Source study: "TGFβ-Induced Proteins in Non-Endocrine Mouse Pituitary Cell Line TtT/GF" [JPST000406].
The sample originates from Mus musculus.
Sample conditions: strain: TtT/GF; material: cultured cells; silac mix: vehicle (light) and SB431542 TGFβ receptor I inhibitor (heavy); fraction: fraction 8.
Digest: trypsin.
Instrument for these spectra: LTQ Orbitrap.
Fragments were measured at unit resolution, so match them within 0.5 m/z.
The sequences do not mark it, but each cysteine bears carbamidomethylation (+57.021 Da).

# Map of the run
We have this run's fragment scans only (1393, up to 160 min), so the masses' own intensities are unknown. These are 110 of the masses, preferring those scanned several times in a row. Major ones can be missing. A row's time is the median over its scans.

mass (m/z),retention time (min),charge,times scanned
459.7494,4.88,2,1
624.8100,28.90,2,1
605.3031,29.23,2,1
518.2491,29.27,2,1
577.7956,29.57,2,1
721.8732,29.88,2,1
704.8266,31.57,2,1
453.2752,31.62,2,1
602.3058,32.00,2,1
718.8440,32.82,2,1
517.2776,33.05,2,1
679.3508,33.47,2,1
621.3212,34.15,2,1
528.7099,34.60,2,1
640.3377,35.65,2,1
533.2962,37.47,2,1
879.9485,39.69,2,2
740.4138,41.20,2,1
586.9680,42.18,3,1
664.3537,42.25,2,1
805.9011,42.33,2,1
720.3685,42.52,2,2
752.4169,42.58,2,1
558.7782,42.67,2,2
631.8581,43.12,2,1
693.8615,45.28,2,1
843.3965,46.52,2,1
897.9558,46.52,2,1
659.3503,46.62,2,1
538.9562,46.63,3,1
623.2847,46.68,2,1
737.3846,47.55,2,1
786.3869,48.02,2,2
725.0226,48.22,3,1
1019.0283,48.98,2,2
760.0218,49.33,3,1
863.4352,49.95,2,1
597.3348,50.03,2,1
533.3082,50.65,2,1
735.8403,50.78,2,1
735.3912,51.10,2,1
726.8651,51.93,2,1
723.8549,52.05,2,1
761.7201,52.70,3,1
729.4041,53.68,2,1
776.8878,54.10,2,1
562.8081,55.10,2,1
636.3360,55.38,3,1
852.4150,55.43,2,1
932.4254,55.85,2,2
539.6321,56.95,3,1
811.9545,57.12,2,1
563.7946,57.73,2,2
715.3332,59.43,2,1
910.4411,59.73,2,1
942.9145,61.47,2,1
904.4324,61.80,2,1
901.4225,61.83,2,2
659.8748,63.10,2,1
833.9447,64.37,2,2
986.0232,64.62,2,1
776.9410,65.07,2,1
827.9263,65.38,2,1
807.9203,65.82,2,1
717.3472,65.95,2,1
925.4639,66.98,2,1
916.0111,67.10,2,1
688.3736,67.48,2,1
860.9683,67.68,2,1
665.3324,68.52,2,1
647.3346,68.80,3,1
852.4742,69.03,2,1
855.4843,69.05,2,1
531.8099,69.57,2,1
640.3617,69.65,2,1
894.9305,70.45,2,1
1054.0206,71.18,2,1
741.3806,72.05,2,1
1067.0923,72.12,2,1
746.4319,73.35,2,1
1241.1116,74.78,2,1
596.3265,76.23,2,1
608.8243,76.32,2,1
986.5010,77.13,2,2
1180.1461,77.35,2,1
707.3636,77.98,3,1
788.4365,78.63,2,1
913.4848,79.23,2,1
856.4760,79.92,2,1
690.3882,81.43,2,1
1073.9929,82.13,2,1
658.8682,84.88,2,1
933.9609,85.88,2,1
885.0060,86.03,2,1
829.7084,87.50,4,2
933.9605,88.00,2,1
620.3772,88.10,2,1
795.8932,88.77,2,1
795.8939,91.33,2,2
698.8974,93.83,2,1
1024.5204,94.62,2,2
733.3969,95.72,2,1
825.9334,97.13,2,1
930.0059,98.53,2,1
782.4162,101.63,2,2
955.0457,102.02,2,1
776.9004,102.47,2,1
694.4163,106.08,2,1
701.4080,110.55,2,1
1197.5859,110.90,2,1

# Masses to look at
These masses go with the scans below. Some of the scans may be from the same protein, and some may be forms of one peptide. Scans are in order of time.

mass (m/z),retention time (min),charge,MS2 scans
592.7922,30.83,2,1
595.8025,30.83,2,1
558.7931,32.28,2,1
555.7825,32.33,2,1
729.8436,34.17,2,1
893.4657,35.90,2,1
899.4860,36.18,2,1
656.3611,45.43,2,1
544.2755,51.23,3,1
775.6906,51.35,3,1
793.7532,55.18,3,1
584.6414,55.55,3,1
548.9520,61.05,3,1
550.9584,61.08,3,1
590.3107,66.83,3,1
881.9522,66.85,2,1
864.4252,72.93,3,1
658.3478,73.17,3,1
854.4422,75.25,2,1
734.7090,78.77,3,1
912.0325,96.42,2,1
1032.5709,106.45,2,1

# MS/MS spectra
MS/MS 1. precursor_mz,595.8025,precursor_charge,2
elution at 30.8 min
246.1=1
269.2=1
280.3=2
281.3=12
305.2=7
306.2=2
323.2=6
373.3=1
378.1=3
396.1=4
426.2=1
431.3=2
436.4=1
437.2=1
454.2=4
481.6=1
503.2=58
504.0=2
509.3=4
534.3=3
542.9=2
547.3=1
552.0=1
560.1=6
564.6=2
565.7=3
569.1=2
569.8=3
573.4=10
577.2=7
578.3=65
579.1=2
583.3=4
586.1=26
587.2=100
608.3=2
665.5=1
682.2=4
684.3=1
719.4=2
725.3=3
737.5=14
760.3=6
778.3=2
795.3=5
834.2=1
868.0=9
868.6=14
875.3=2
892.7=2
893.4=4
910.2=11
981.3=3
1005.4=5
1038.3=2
Candidate: ANHMEVLDAGK(+6)
Conf.: 0.99
Alternative assignments: none close
Identified fragments:
281.3  y3
396.1  y4
509.3  y5
608.3  y6
737.5  y7
868.6  y8
1005.4  y9
503.2  y9²⁺
323.2  b3
454.2  b4
583.3  b5
682.2  b6
795.3  b7
910.2  b8
981.3  b9
1038.3  b10
378.1  y4-H2O
893.4  b8-NH3
587.2  parent-H2O²⁺

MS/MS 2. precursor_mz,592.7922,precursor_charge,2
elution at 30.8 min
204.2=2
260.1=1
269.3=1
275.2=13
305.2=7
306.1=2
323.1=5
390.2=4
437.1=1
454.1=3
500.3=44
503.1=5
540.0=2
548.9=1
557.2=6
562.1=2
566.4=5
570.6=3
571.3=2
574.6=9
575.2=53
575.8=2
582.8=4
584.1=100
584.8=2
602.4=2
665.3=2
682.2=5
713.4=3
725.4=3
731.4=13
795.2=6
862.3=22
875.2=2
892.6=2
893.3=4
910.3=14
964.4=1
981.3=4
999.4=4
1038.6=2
Compared with scan 1, the neutral mass is about 6.02 Da lighter. Recurring here: that scan's b3, b4, b6, b7, b8 and b10. Moved by the same mass: scan 1's y3 to 275.2, y4 to 390.2, y5 to 503.1, y6 to 602.4, y7 to 731.4.
Candidate: ANHMEVLDAGK
Conf.: 0.99
Alternative assignments: none close
Identified fragments:
275.2  y3
390.2  y4
503.1  y5
602.4  y6
731.4  y7
862.3  y8
999.4  y9
500.3  y9²⁺
557.2  y10²⁺
323.1  b3
454.1  b4
682.2  b6
795.2  b7
910.3  b8
1038.6  b10
713.4  y7-H2O
305.2  b3-H2O
437.1  b4-NH3
893.3  b8-NH3
584.1  parent-H2O²⁺

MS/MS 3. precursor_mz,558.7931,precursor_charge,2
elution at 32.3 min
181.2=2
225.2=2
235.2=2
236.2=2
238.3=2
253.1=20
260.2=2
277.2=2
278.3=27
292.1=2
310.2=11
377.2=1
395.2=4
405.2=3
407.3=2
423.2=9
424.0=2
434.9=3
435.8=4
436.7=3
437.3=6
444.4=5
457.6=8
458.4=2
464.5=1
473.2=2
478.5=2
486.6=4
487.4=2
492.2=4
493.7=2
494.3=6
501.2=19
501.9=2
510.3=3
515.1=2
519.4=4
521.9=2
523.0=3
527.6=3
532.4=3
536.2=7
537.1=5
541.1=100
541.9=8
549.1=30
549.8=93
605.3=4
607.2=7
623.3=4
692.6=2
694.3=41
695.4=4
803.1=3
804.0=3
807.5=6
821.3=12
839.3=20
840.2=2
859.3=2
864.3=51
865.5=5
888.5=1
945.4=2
Candidate: DHGISLSEPR(+6)
Conf.: 0.99
Alternative assignments: none close
Identified fragments:
278.3  y2
407.3  y3
494.3  y4
694.3  y6
807.5  y7
864.3  y8
501.2  y9²⁺
253.1  b2
310.2  b3
423.2  b4
510.3  b5
623.3  b6
839.3  b8
292.1  b3-H2O
405.2  b4-H2O
492.2  b5-H2O
605.3  b6-H2O
821.3  b8-H2O
395.2  a4
549.8  parent-H2O²⁺
424.0  b4 M+1
695.4  y6 M+1
840.2  b8 M+1
865.5  y8 M+1

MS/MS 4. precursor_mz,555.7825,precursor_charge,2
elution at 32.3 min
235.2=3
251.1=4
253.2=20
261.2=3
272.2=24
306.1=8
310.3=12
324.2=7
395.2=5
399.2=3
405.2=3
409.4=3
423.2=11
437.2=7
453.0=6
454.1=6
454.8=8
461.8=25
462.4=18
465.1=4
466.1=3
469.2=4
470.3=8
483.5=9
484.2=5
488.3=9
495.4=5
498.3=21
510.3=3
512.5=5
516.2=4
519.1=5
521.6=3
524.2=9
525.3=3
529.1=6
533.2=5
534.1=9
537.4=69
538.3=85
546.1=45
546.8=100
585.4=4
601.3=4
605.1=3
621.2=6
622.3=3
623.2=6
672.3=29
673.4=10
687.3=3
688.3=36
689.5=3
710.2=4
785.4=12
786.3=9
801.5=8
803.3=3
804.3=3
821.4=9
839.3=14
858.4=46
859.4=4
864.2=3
Against scan 3, this peptide measures about 6.02 Da lighter. Recurring here: that scan's b2, b3, b4, b5, b6 and b8. Moved by the same mass: scan 3's y2 to 272.2, y4 to 488.3, y6 to 688.3, y7 to 801.5, y8 to 858.4.
Candidate: DHGISLSEPR
Conf.: 0.99
Alternative assignments: none close
Identified fragments:
272.2  y2
488.3  y4
601.3  y5
688.3  y6
801.5  y7
858.4  y8
498.3  y9²⁺
253.2  b2
310.3  b3
423.2  b4
510.3  b5
623.2  b6
839.3  b8
470.3  y4-H2O
235.2  b2-H2O
405.2  b4-H2O
821.4  b8-H2O
395.2  a4
546.8  parent-H2O²⁺
689.5  y6 M+1
859.4  y8 M+1

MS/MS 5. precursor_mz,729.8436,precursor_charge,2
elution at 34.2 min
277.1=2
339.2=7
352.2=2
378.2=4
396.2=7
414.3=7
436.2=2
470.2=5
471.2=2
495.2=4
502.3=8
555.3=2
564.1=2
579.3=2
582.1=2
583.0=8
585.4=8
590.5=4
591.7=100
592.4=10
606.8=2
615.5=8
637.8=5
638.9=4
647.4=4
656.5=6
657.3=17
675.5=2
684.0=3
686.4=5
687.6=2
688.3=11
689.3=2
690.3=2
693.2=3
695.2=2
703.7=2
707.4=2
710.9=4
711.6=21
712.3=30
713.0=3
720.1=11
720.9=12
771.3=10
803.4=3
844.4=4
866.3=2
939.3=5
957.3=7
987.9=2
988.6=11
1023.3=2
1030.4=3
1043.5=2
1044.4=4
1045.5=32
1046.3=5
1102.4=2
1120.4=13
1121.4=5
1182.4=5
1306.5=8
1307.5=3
Candidate: FEHGGQDSVYWK(+6)
Conf.: 0.99
Alternative assignments: none close
Identified fragments:
339.2  y2
502.3  y3
688.3  y5
803.4  y6
988.6  y8
1045.5  y9
1182.4  y10
591.7  y10²⁺
277.1  b2
414.3  b3
771.3  b7
957.3  b9
1120.4  b10
1306.5  b11
396.2  b3-H2O
939.3  b9-H2O
1102.4  b10-H2O
720.9  parent-H2O²⁺
689.3  y5 M+1
1046.3  y9 M+1
1121.4  b10 M+1
1307.5  b11 M+1

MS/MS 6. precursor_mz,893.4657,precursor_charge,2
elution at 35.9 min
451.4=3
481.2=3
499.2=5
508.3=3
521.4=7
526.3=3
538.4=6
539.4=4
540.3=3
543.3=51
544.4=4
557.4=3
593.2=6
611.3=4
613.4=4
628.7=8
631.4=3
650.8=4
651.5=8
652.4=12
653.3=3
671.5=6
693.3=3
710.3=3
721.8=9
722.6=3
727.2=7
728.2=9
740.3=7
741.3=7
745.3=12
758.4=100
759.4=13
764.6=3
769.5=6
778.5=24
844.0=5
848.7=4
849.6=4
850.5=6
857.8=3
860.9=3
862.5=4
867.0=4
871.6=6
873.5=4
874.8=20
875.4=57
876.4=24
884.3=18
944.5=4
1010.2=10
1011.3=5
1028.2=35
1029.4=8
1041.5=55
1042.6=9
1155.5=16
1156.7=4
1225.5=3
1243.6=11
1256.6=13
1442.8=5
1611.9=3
Candidate: VMLGETNPADSKPGTIR
Conf.: 0.99
Alternative assignments: none close
Identified fragments:
543.3  y5
671.5  y6
758.4  y7
873.5  y8
944.5  y9
1041.5  y10
521.4  y10²⁺
1155.5  y11
1256.6  y12
628.7  y12²⁺
693.3  y13²⁺
721.8  y14²⁺
778.5  y15²⁺
844.0  y16²⁺
631.4  b6
745.3  b7
1028.2  b10
1243.6  b12
526.3  y5-NH3
740.3  y7-H2O
727.2  b7-H2O
728.2  b7-NH3
1225.5  b12-H2O
884.3  parent-H2O²⁺
544.4  y5 M+1
759.4  y7 M+1
1029.4  b10 M+1
1042.6  y10 M+1
1156.7  y11 M+1

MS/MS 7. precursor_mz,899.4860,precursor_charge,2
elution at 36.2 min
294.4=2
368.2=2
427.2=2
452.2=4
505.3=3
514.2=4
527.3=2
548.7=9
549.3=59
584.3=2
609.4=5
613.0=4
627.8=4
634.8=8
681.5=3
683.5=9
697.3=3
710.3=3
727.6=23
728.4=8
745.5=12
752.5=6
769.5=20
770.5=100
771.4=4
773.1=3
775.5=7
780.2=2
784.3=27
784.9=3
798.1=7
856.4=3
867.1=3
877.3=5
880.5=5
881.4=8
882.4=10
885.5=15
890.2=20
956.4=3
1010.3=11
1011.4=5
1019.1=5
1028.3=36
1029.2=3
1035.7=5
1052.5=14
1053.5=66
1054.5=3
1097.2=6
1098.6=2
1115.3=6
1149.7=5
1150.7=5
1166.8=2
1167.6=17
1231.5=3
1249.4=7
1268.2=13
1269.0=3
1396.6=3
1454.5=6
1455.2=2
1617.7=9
Compared with scan 6, this peptide measures about 12.04 Da heavier. The peaks in common include that scan's b7 and b10. Shifted by that mass: scan 6's y6 to 683.5, y7 to 770.5, y8 to 885.5, y9 to 956.4, y10 to 1053.5.
Candidate: VMLGETNPADSK(+6)PGTIR(+6)
Conf.: 0.99
Alternative assignments: none close
Identified fragments:
452.2  y4
549.3  y5
683.5  y6
770.5  y7
885.5  y8
956.4  y9
1053.5  y10
527.3  y10²⁺
1167.6  y11
584.3  y11²⁺
634.8  y12²⁺
784.3  y15²⁺
745.5  b7
1028.3  b10
1115.3  b11
1249.4  b12
1617.7  b16
752.5  y7-H2O
1149.7  y11-H2O
1010.3  b10-H2O
1231.5  b12-H2O
890.2  parent-H2O²⁺
771.4  y7 M+1
1029.2  b10 M+1
1054.5  y10 M+1

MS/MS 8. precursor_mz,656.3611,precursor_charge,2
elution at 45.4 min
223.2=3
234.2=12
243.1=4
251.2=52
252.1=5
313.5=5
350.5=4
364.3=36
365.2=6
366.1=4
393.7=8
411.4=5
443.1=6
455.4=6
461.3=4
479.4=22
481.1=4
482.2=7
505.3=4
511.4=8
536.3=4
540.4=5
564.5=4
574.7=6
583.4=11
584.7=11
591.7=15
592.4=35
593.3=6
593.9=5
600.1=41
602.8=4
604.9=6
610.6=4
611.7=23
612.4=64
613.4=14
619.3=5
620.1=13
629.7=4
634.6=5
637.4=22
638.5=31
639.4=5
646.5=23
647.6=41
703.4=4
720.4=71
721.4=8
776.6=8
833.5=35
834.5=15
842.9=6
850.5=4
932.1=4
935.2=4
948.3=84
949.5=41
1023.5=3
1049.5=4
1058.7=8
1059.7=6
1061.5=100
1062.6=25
Candidate: IHIDLPNEQAR(+6)
Conf.: 0.99
Alternative assignments: none close
Identified fragments:
720.4  y6
833.5  y7
948.3  y8
1061.5  y9
600.1  y10²⁺
251.2  b2
364.3  b3
479.4  b4
592.4  b5
234.2  y2-H2O
703.4  y6-NH3
461.3  b4-H2O
223.2  a2
647.6  parent-H2O²⁺
365.2  b3 M+1
593.3  b5 M+1
721.4  y6 M+1
834.5  y7 M+1
949.5  y8 M+1
1062.6  y9 M+1

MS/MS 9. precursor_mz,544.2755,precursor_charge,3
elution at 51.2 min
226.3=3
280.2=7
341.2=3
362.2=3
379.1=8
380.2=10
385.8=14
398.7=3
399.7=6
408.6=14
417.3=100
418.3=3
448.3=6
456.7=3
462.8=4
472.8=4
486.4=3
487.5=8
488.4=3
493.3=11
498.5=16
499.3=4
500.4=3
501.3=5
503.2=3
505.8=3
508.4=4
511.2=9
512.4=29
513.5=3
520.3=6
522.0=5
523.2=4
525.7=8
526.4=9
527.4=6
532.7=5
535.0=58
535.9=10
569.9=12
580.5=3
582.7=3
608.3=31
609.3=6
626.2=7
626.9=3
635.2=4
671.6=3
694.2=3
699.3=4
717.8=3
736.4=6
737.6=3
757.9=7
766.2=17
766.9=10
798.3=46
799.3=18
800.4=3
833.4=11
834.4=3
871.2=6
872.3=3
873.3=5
Candidate: VPDHWYPQDLQAR(+6)
Conf.: 0.99
Alternative assignments: none close
Identified fragments:
380.2  y3
493.3  y4
608.3  y5
736.4  y6
833.4  y7
417.3  y7²⁺
766.2  y12²⁺
511.2  y12³⁺
635.2  b5
798.3  b6
399.7  b6²⁺
448.3  b7²⁺
512.4  b8²⁺
569.9  b9²⁺
362.2  y3-H2O
609.3  y5 M+1
737.6  y6 M+1
799.3  b6 M+1
834.4  y7 M+1

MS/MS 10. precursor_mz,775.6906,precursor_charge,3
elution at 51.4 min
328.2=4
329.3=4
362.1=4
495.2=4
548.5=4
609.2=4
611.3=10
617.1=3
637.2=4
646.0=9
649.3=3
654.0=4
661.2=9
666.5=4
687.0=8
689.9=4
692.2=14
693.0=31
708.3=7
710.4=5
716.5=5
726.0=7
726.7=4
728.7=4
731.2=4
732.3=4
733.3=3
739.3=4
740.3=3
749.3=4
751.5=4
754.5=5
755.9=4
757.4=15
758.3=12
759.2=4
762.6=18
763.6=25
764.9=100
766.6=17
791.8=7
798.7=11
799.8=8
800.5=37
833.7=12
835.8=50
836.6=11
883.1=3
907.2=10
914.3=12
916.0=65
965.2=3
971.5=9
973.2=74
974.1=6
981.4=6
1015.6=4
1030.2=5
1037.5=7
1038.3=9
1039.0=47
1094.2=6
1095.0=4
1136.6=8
Candidate: FTMDCAAPTIHVYEQHENR(+6)
Conf.: 0.99
Alternative assignments: none close
Identified fragments:
981.4  y7
609.2  y9²⁺
716.5  y11²⁺
764.9  y12²⁺
800.5  y13²⁺
835.8  y14²⁺
916.0  y15²⁺
611.3  y15³⁺
973.2  y16²⁺
1039.0  y17²⁺
693.0  y17³⁺
495.2  b4
754.5  b13²⁺
883.1  b15²⁺
362.1  b3-H2O
637.2  b5-H2O

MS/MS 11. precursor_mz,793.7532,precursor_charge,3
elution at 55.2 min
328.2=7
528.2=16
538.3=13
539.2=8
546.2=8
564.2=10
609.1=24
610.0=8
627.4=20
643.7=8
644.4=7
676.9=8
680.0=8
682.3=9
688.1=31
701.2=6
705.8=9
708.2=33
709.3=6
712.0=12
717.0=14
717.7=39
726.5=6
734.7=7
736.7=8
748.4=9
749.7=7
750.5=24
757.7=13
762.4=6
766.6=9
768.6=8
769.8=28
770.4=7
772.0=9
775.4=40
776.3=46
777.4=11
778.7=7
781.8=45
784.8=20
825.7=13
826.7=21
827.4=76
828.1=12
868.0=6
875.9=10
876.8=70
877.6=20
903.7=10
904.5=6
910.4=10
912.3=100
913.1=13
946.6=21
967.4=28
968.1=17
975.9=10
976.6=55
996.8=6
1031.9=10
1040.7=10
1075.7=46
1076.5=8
Candidate: EVAQQAVDADVHAVGVSTLAAGHK(+6)
Conf.: 0.90
Alternative assignments: none close
Identified fragments:
946.6  y10
676.9  y14²⁺
734.7  y15²⁺
827.4  y17²⁺
876.8  y18²⁺
976.6  y20²⁺
1040.7  y21²⁺
726.5  b7
717.7  b14²⁺
868.0  y18-H2O²⁺
903.7  y19-H2O²⁺
538.3  b5-H2O
627.4  b6 or y13²⁺
912.3  b9 or y19²⁺

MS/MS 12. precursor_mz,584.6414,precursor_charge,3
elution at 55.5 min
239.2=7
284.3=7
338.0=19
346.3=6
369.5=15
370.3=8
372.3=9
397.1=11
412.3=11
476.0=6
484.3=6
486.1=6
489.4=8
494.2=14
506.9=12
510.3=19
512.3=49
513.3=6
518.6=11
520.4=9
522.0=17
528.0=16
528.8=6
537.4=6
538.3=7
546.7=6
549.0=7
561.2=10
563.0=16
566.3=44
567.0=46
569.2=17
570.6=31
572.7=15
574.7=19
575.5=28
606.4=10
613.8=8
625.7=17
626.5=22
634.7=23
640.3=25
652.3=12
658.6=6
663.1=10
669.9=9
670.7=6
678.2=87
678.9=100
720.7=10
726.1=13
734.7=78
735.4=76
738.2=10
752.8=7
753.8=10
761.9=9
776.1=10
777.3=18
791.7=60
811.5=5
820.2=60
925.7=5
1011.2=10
Candidate: LGLLSQESADGYSHLR(+6)
Conf.: 0.99
Alternative assignments: none close
Identified fragments:
738.2  y6
338.0  y9³⁺
570.6  y10²⁺
634.7  y11²⁺
678.2  y12²⁺
734.7  y13²⁺
791.7  y14²⁺
820.2  y15²⁺
284.3  b3
484.3  b5
652.3  b13-H2O²⁺

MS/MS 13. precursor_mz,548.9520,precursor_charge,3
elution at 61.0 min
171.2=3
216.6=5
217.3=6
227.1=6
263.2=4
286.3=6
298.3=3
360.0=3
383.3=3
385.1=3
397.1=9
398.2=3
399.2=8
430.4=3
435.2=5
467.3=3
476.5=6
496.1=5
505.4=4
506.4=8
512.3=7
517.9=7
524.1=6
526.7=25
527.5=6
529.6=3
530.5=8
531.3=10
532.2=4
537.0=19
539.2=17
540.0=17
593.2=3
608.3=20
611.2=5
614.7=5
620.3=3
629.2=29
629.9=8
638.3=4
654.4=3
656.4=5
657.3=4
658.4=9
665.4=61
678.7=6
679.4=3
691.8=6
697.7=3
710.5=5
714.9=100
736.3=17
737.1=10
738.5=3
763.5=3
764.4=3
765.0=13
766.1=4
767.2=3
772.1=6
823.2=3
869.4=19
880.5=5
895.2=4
Candidate: TDVNYTQLVDLHAR
Conf.: 0.99
Alternative assignments: none close
Identified fragments:
383.3  y3
611.2  y5
710.5  y6
526.7  y9²⁺
608.3  y10²⁺
665.4  y11²⁺
714.9  y12²⁺
593.2  b5
736.3  b13²⁺

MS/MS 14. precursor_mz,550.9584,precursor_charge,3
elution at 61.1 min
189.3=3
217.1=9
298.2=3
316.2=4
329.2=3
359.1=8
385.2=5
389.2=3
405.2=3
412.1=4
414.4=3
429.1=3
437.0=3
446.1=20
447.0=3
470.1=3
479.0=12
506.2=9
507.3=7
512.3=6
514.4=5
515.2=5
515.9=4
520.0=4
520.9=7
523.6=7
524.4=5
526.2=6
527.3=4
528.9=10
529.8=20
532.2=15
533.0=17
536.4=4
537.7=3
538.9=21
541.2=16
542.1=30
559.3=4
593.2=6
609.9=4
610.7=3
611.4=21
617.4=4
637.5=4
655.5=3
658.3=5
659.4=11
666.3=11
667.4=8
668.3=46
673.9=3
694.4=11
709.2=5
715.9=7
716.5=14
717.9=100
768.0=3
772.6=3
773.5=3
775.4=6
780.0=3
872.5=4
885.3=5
Against scan 13, this peptide measures about 6.02 Da heavier. Shared peaks include that scan's b5. Moved by the same mass, divided by the ion's charge: scan 13's y3 to 389.2, y5 to 617.4, y6 to 716.5, y9²⁺ to 529.8, y10²⁺ to 611.4.
Candidate: TDVNYTQLVDLHAR(+6)
Conf.: 0.99
Alternative assignments: none close
Identified fragments:
389.2  y3
617.4  y5
716.5  y6
359.1  y6²⁺
529.8  y9²⁺
611.4  y10²⁺
668.3  y11²⁺
446.1  y11³⁺
717.9  y12²⁺
217.1  b2
316.2  b3
593.2  b5
694.4  b6
659.4  y11-H2O²⁺
298.2  b3-H2O
666.3  a6

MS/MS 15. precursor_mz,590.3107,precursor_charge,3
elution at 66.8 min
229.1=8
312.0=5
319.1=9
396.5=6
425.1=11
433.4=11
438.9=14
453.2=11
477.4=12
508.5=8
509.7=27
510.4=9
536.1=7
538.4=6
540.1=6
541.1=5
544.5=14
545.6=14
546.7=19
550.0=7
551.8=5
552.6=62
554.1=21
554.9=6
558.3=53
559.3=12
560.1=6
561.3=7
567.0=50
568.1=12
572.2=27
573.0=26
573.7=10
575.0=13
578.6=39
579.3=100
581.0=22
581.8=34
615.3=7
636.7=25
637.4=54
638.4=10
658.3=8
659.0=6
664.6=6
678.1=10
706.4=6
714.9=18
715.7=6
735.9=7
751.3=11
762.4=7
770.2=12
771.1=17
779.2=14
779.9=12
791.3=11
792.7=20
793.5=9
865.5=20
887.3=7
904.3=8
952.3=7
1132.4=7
Candidate: NPEISHLLNNPDIMR(+6)
Conf.: 0.99
Alternative assignments: none close
Identified fragments:
425.1  y3
540.1  y4
637.4  y5
751.3  y6
865.5  y7
433.4  y7²⁺
658.3  y11²⁺
714.9  y12²⁺
779.2  y13²⁺
552.6  y14³⁺
791.3  b7
396.5  b7²⁺
453.2  b8²⁺
509.7  b9²⁺
1132.4  b10
567.0  b10²⁺
558.3  b10-H2O²⁺ or b10-NH3²⁺
638.4  y5 M+1

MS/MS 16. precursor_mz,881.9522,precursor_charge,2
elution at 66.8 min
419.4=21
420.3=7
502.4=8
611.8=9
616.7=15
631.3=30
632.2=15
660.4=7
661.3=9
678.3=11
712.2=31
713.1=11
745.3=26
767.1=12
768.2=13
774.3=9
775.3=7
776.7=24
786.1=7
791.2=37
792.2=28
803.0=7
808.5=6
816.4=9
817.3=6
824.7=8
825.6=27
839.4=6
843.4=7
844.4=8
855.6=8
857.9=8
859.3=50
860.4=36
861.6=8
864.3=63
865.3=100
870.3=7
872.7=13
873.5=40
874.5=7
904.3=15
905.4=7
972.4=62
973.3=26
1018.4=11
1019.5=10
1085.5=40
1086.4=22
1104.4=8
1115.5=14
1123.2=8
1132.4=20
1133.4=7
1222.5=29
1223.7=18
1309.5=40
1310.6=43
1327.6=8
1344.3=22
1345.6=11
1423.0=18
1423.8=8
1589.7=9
Relative to scan 15, this peptide measures about 6.02 Da lighter. The peaks in common include scan 15's b10. Shifted by that mass, divided by the ion's charge: scan 15's y5 to 631.3, y6 to 745.3, y7 to 859.3, y12²⁺ to 712.2.
Candidate: NPEISHLLNNPDIMR
Conf.: 0.99
Alternative assignments: none close
Identified fragments:
631.3  y5
745.3  y6
859.3  y7
972.4  y8
1085.5  y9
1222.5  y10
611.8  y10²⁺
1309.5  y11
712.2  y12²⁺
824.7  y14²⁺
678.3  b6
904.3  b8
1018.4  b9
1132.4  b10
660.4  b6-H2O
661.3  b6-NH3
774.3  b7-NH3
1115.5  b10-NH3
1327.6  b12-NH3
872.7  parent-H2O²⁺
632.2  y5 M+1
905.4  b8 M+1
973.3  y8 M+1
1086.4  y9 M+1
1133.4  b10 M+1
1223.7  y10 M+1

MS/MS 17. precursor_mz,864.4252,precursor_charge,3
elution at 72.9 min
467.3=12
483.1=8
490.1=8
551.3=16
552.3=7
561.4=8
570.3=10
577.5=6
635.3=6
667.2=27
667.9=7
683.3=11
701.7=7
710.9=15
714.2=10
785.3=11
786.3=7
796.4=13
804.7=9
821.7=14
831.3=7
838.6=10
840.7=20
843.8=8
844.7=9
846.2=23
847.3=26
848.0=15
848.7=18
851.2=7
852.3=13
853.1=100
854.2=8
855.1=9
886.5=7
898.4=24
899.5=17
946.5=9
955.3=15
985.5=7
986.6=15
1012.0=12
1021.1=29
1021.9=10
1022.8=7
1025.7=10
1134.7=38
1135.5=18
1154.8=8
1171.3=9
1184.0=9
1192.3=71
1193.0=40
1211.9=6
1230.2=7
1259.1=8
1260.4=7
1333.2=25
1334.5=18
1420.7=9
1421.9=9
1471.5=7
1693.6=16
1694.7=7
Candidate: AHDGGIYAISWSPDSTHLLSASGDK(+6)
Conf.: 0.99
Alternative assignments: none close
Identified fragments:
483.1  y5
570.3  y6
683.3  y7
796.4  y8
467.3  y9²⁺
561.4  y11²⁺
667.2  y13²⁺
1420.7  y14
710.9  y14²⁺
1693.6  y16
847.3  y16²⁺
1021.1  y19²⁺
1134.7  y22²⁺
1192.3  y23²⁺
1260.4  y24²⁺
840.7  y24³⁺
551.3  b6
714.2  b7
785.3  b8
985.5  b10
955.3  b18²⁺
701.7  y14-H2O²⁺
838.6  y16-H2O²⁺
898.4  b9 or b17²⁺
552.3  b6 M+1
786.3  b8 M+1
1694.7  y16 M+1

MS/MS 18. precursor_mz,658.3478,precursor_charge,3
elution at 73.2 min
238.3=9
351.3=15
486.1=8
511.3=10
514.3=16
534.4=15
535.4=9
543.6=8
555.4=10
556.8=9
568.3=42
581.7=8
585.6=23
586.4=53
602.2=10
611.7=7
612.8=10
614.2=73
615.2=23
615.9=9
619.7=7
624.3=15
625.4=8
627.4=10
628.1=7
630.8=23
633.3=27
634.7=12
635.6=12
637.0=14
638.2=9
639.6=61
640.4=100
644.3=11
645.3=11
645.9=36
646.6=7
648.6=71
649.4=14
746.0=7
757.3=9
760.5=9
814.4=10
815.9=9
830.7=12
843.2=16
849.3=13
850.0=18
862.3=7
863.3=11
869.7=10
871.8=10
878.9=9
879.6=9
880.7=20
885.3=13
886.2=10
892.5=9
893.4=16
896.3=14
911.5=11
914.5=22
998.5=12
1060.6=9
Candidate: VLEGHSDFINDLVFHPK(+6)
Conf.: 0.99
Alternative assignments: none close
Identified fragments:
534.4  y4
633.3  y5
885.3  b8
998.5  b9
556.8  b10²⁺
614.2  b11²⁺
862.3  b15²⁺

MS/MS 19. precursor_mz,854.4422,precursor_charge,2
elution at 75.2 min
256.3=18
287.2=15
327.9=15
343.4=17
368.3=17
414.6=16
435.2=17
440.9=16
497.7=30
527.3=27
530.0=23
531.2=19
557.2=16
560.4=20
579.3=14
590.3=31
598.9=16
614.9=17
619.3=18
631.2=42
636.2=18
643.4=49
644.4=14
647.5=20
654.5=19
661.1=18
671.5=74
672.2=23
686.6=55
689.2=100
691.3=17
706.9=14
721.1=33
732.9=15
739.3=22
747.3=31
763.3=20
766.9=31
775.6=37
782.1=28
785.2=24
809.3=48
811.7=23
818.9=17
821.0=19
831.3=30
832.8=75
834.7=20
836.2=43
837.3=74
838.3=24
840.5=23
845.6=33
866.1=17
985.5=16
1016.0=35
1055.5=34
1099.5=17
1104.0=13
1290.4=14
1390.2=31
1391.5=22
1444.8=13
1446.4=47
Candidate: not identified

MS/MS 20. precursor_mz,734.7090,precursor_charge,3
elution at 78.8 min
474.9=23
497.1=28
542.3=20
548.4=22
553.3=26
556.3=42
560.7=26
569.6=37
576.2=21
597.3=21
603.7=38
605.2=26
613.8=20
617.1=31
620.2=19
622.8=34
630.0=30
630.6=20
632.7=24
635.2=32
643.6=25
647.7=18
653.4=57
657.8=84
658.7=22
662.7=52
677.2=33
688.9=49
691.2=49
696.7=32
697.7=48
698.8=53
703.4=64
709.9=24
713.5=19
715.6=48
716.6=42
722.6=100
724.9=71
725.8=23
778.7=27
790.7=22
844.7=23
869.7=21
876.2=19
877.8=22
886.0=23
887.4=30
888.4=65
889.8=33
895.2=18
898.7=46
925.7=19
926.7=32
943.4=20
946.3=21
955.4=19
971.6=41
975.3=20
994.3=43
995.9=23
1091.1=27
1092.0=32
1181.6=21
Candidate: YFHVVIAGPQDSPFEGGTFK(+6)
Conf.: 0.30
Alternative assignments: none close
Identified fragments:
888.4  y8
975.3  y9
722.6  y14²⁺
877.8  y17²⁺
887.4  b8
657.8  b12²⁺
844.7  b15²⁺

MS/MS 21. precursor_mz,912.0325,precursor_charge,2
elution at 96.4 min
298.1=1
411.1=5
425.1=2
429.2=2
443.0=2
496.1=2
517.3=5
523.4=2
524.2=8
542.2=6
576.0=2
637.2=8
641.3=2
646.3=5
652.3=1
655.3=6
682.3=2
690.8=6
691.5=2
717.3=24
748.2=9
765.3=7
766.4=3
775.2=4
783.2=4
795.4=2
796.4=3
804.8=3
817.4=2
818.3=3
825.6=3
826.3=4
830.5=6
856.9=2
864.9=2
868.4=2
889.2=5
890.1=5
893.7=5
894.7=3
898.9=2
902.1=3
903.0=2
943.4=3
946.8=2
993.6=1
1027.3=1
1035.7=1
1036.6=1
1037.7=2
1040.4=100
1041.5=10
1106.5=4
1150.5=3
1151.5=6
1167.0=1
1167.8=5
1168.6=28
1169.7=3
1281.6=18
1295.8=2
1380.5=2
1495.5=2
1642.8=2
Candidate: TLIDVLQPLIAEHQAR(+6)
Conf.: 0.99
Alternative assignments: none close
Identified fragments:
517.3  y4
646.3  y5
717.3  y6
830.5  y7
943.4  y8
1040.4  y9
1168.6  y10
1281.6  y11
641.3  y11²⁺
690.8  y12²⁺
1495.5  y13
748.2  y13²⁺
804.8  y14²⁺
542.2  b5
655.3  b6
783.2  b7
1106.5  b10
1642.8  b15
1150.5  y10-H2O
1151.5  y10-NH3
425.1  b4-H2O
524.2  b5-H2O
637.2  b6-H2O
765.3  b7-H2O
1041.5  y9 M+1
1169.7  y10 M+1

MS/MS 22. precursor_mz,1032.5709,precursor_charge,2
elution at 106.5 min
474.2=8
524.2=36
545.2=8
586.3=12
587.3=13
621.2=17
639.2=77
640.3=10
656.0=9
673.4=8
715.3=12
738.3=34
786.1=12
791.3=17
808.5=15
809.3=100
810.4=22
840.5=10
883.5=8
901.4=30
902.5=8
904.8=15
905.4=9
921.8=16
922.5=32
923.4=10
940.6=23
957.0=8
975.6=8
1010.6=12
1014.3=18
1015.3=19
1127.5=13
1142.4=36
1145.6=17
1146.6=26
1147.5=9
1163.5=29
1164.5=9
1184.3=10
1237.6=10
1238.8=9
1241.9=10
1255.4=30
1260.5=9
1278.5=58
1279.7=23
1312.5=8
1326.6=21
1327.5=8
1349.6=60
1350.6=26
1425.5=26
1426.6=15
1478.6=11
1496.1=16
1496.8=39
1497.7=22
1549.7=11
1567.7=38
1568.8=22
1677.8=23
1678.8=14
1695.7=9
Candidate: IAALQAFADQLIAVDHYAK(+6)
Conf.: 0.99
Alternative assignments: none close
Identified fragments:
524.2  y4
639.2  y5
738.3  y6
809.3  y7
922.5  y8
1163.5  y10
1278.5  y11
1349.6  y12
1496.8  y13
1567.7  y14
1695.7  y15
904.8  y16²⁺
940.6  y17²⁺
715.3  b7
901.4  b9
1142.4  b11
1326.6  b13
1677.8  b16
621.2  y5-H2O
791.3  y7-H2O
1145.6  y10-H2O
1260.5  y11-H2O
1478.6  y13-H2O
1237.6  b12-H2O
640.3  y5 M+1
810.4  y7 M+1
902.5  b9 M+1
923.4  y8 M+1
1164.5  y10 M+1
1238.8  b12-H2O M+1
1327.5  b13 M+1
1350.6  y12 M+1
1497.7  y13 M+1
1568.8  y14 M+1

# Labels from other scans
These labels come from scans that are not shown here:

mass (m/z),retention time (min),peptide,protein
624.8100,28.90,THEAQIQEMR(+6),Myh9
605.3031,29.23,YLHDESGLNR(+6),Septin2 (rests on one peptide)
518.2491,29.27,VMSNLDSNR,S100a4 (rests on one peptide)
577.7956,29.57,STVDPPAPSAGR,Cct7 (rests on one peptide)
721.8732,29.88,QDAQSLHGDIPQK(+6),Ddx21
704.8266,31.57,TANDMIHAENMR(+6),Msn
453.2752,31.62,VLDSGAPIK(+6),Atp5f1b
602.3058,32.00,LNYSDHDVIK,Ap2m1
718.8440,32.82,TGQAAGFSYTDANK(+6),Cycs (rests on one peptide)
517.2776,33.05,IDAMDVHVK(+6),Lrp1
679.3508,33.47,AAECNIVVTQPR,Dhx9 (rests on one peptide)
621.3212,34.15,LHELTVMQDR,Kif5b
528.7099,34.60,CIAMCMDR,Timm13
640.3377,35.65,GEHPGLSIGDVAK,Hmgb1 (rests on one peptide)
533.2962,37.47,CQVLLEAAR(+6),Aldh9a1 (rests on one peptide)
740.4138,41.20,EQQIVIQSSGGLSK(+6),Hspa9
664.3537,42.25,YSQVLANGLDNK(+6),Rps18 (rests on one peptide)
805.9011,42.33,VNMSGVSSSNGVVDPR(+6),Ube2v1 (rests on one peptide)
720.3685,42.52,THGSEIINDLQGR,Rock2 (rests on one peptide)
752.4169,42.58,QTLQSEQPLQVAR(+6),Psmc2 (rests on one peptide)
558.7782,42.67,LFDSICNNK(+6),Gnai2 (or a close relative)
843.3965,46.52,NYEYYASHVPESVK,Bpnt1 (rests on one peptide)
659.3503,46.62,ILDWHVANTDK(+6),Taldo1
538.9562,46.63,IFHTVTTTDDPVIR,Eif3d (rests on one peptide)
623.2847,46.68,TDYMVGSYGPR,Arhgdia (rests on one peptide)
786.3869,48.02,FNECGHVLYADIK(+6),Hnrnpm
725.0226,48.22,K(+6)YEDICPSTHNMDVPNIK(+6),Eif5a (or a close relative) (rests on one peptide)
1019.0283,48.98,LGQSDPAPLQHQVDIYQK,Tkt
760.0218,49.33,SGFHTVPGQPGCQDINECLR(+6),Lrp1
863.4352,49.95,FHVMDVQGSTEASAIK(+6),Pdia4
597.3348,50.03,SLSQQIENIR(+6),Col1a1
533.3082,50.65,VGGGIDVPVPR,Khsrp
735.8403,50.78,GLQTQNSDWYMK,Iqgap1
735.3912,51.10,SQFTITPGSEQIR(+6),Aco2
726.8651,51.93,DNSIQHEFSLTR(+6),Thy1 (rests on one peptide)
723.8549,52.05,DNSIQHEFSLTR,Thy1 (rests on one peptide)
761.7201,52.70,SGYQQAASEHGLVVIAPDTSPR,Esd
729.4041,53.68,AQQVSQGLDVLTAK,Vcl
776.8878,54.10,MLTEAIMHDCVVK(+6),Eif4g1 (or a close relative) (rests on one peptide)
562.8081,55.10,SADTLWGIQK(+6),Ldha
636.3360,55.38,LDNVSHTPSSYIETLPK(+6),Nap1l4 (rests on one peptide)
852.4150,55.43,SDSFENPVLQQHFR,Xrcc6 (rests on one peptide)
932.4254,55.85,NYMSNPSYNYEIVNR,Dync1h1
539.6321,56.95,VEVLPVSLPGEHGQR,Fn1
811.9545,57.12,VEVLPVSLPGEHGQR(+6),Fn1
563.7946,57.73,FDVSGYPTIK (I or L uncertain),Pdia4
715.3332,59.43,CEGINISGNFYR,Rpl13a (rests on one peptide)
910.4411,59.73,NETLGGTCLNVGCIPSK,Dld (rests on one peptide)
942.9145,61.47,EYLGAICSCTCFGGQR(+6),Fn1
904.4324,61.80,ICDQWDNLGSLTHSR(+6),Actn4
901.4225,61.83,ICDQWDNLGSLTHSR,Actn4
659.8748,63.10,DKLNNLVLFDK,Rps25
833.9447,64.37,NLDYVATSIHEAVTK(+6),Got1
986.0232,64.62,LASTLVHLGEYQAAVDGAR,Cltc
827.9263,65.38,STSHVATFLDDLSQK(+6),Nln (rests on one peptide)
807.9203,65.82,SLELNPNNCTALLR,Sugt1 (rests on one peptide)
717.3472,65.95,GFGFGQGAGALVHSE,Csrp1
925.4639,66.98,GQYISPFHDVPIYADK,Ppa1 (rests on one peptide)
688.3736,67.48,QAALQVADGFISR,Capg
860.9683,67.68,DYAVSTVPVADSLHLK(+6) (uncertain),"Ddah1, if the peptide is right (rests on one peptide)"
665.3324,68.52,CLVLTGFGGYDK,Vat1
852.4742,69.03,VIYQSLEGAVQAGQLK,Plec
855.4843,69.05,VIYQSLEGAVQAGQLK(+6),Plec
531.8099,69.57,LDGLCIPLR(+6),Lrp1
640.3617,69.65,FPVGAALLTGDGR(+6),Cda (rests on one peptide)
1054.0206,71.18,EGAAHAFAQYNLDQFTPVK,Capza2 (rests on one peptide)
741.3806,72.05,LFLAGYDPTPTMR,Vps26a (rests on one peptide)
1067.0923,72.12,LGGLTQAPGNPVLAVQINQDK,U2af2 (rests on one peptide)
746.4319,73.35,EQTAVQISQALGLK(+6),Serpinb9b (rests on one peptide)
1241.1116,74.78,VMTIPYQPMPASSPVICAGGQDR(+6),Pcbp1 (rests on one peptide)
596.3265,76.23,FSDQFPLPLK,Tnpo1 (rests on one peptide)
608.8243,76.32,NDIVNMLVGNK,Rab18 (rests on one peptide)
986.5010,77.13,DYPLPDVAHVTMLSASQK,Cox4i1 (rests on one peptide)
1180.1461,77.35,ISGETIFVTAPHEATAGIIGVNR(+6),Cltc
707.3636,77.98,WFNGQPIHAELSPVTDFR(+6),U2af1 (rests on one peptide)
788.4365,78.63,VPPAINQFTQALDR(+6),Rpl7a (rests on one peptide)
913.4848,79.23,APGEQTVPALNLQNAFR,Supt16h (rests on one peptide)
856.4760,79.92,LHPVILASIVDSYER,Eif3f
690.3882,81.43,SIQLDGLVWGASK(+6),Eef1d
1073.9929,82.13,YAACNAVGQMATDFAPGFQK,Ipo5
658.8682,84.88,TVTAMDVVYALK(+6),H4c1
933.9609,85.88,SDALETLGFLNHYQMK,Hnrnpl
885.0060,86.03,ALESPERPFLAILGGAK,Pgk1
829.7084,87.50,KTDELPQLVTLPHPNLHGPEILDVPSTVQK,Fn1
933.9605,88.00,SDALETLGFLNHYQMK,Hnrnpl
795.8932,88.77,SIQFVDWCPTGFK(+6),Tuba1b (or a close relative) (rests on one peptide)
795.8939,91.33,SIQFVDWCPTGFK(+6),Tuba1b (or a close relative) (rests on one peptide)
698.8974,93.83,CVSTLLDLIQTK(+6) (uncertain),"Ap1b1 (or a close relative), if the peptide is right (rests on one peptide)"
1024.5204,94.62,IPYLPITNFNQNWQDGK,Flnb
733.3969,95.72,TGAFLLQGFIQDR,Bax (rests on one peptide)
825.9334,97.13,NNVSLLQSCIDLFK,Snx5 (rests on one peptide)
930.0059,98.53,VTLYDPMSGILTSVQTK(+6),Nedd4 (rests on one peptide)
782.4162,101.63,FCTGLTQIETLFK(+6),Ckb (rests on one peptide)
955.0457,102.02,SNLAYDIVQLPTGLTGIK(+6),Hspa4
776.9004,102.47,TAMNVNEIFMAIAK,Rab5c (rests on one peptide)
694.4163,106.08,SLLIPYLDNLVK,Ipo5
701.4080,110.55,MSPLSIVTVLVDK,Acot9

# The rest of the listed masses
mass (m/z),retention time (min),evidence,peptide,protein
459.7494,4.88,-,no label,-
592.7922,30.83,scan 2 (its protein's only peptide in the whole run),ANHMEVLDAGK,Pnp (rests on one peptide)
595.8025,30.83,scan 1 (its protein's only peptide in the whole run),ANHMEVLDAGK(+6),Pnp (rests on one peptide)
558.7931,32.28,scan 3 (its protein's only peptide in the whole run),DHGISLSEPR(+6),Prrc2c (rests on one peptide)
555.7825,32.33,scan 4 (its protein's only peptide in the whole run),DHGISLSEPR,Prrc2c (rests on one peptide)
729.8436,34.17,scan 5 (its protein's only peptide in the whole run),FEHGGQDSVYWK(+6),Fbxo2 (rests on one peptide)
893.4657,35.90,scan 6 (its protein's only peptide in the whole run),VMLGETNPADSKPGTIR,Nme1 (or a close relative) (rests on one peptide)
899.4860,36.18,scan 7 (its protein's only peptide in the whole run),VMLGETNPADSK(+6)PGTIR(+6),Nme1 (or a close relative) (rests on one peptide)
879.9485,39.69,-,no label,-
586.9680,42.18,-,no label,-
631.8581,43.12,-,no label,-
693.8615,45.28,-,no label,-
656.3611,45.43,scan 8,IHIDLPNEQAR(+6),Psmc6
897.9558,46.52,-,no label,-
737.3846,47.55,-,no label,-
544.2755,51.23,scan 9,VPDHWYPQDLQAR(+6),Gstt1
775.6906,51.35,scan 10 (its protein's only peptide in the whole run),FTMDCAAPTIHVYEQHENR(+6),Emc8 (rests on one peptide)
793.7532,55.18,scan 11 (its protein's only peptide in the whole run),EVAQQAVDADVHAVGVSTLAAGHK(+6),Mmut (rests on one peptide)
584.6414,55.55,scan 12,LGLLSQESADGYSHLR(+6),Rai14
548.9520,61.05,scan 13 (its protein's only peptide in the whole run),TDVNYTQLVDLHAR,Gpx4 (rests on one peptide)
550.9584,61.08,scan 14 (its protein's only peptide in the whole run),TDVNYTQLVDLHAR(+6),Gpx4 (rests on one peptide)
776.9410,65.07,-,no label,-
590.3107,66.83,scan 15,NPEISHLLNNPDIMR(+6),Ubqln2
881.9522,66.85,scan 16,NPEISHLLNNPDIMR,Ubqln2
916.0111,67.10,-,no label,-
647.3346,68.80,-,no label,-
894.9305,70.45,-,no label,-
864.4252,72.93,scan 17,AHDGGIYAISWSPDSTHLLSASGDK(+6),Wdr1
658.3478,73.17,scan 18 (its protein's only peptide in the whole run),VLEGHSDFINDLVFHPK(+6),Nup37 (rests on one peptide)
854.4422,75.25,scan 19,no label,-
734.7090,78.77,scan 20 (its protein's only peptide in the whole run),YFHVVIAGPQDSPFEGGTFK(+6) (only a guess),"Ube2n, if the peptide is right (rests on one peptide)"
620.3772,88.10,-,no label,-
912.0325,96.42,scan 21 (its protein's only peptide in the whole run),TLIDVLQPLIAEHQAR(+6),Wars1 (rests on one peptide)
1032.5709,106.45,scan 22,IAALQAFADQLIAVDHYAK(+6),Sptan1
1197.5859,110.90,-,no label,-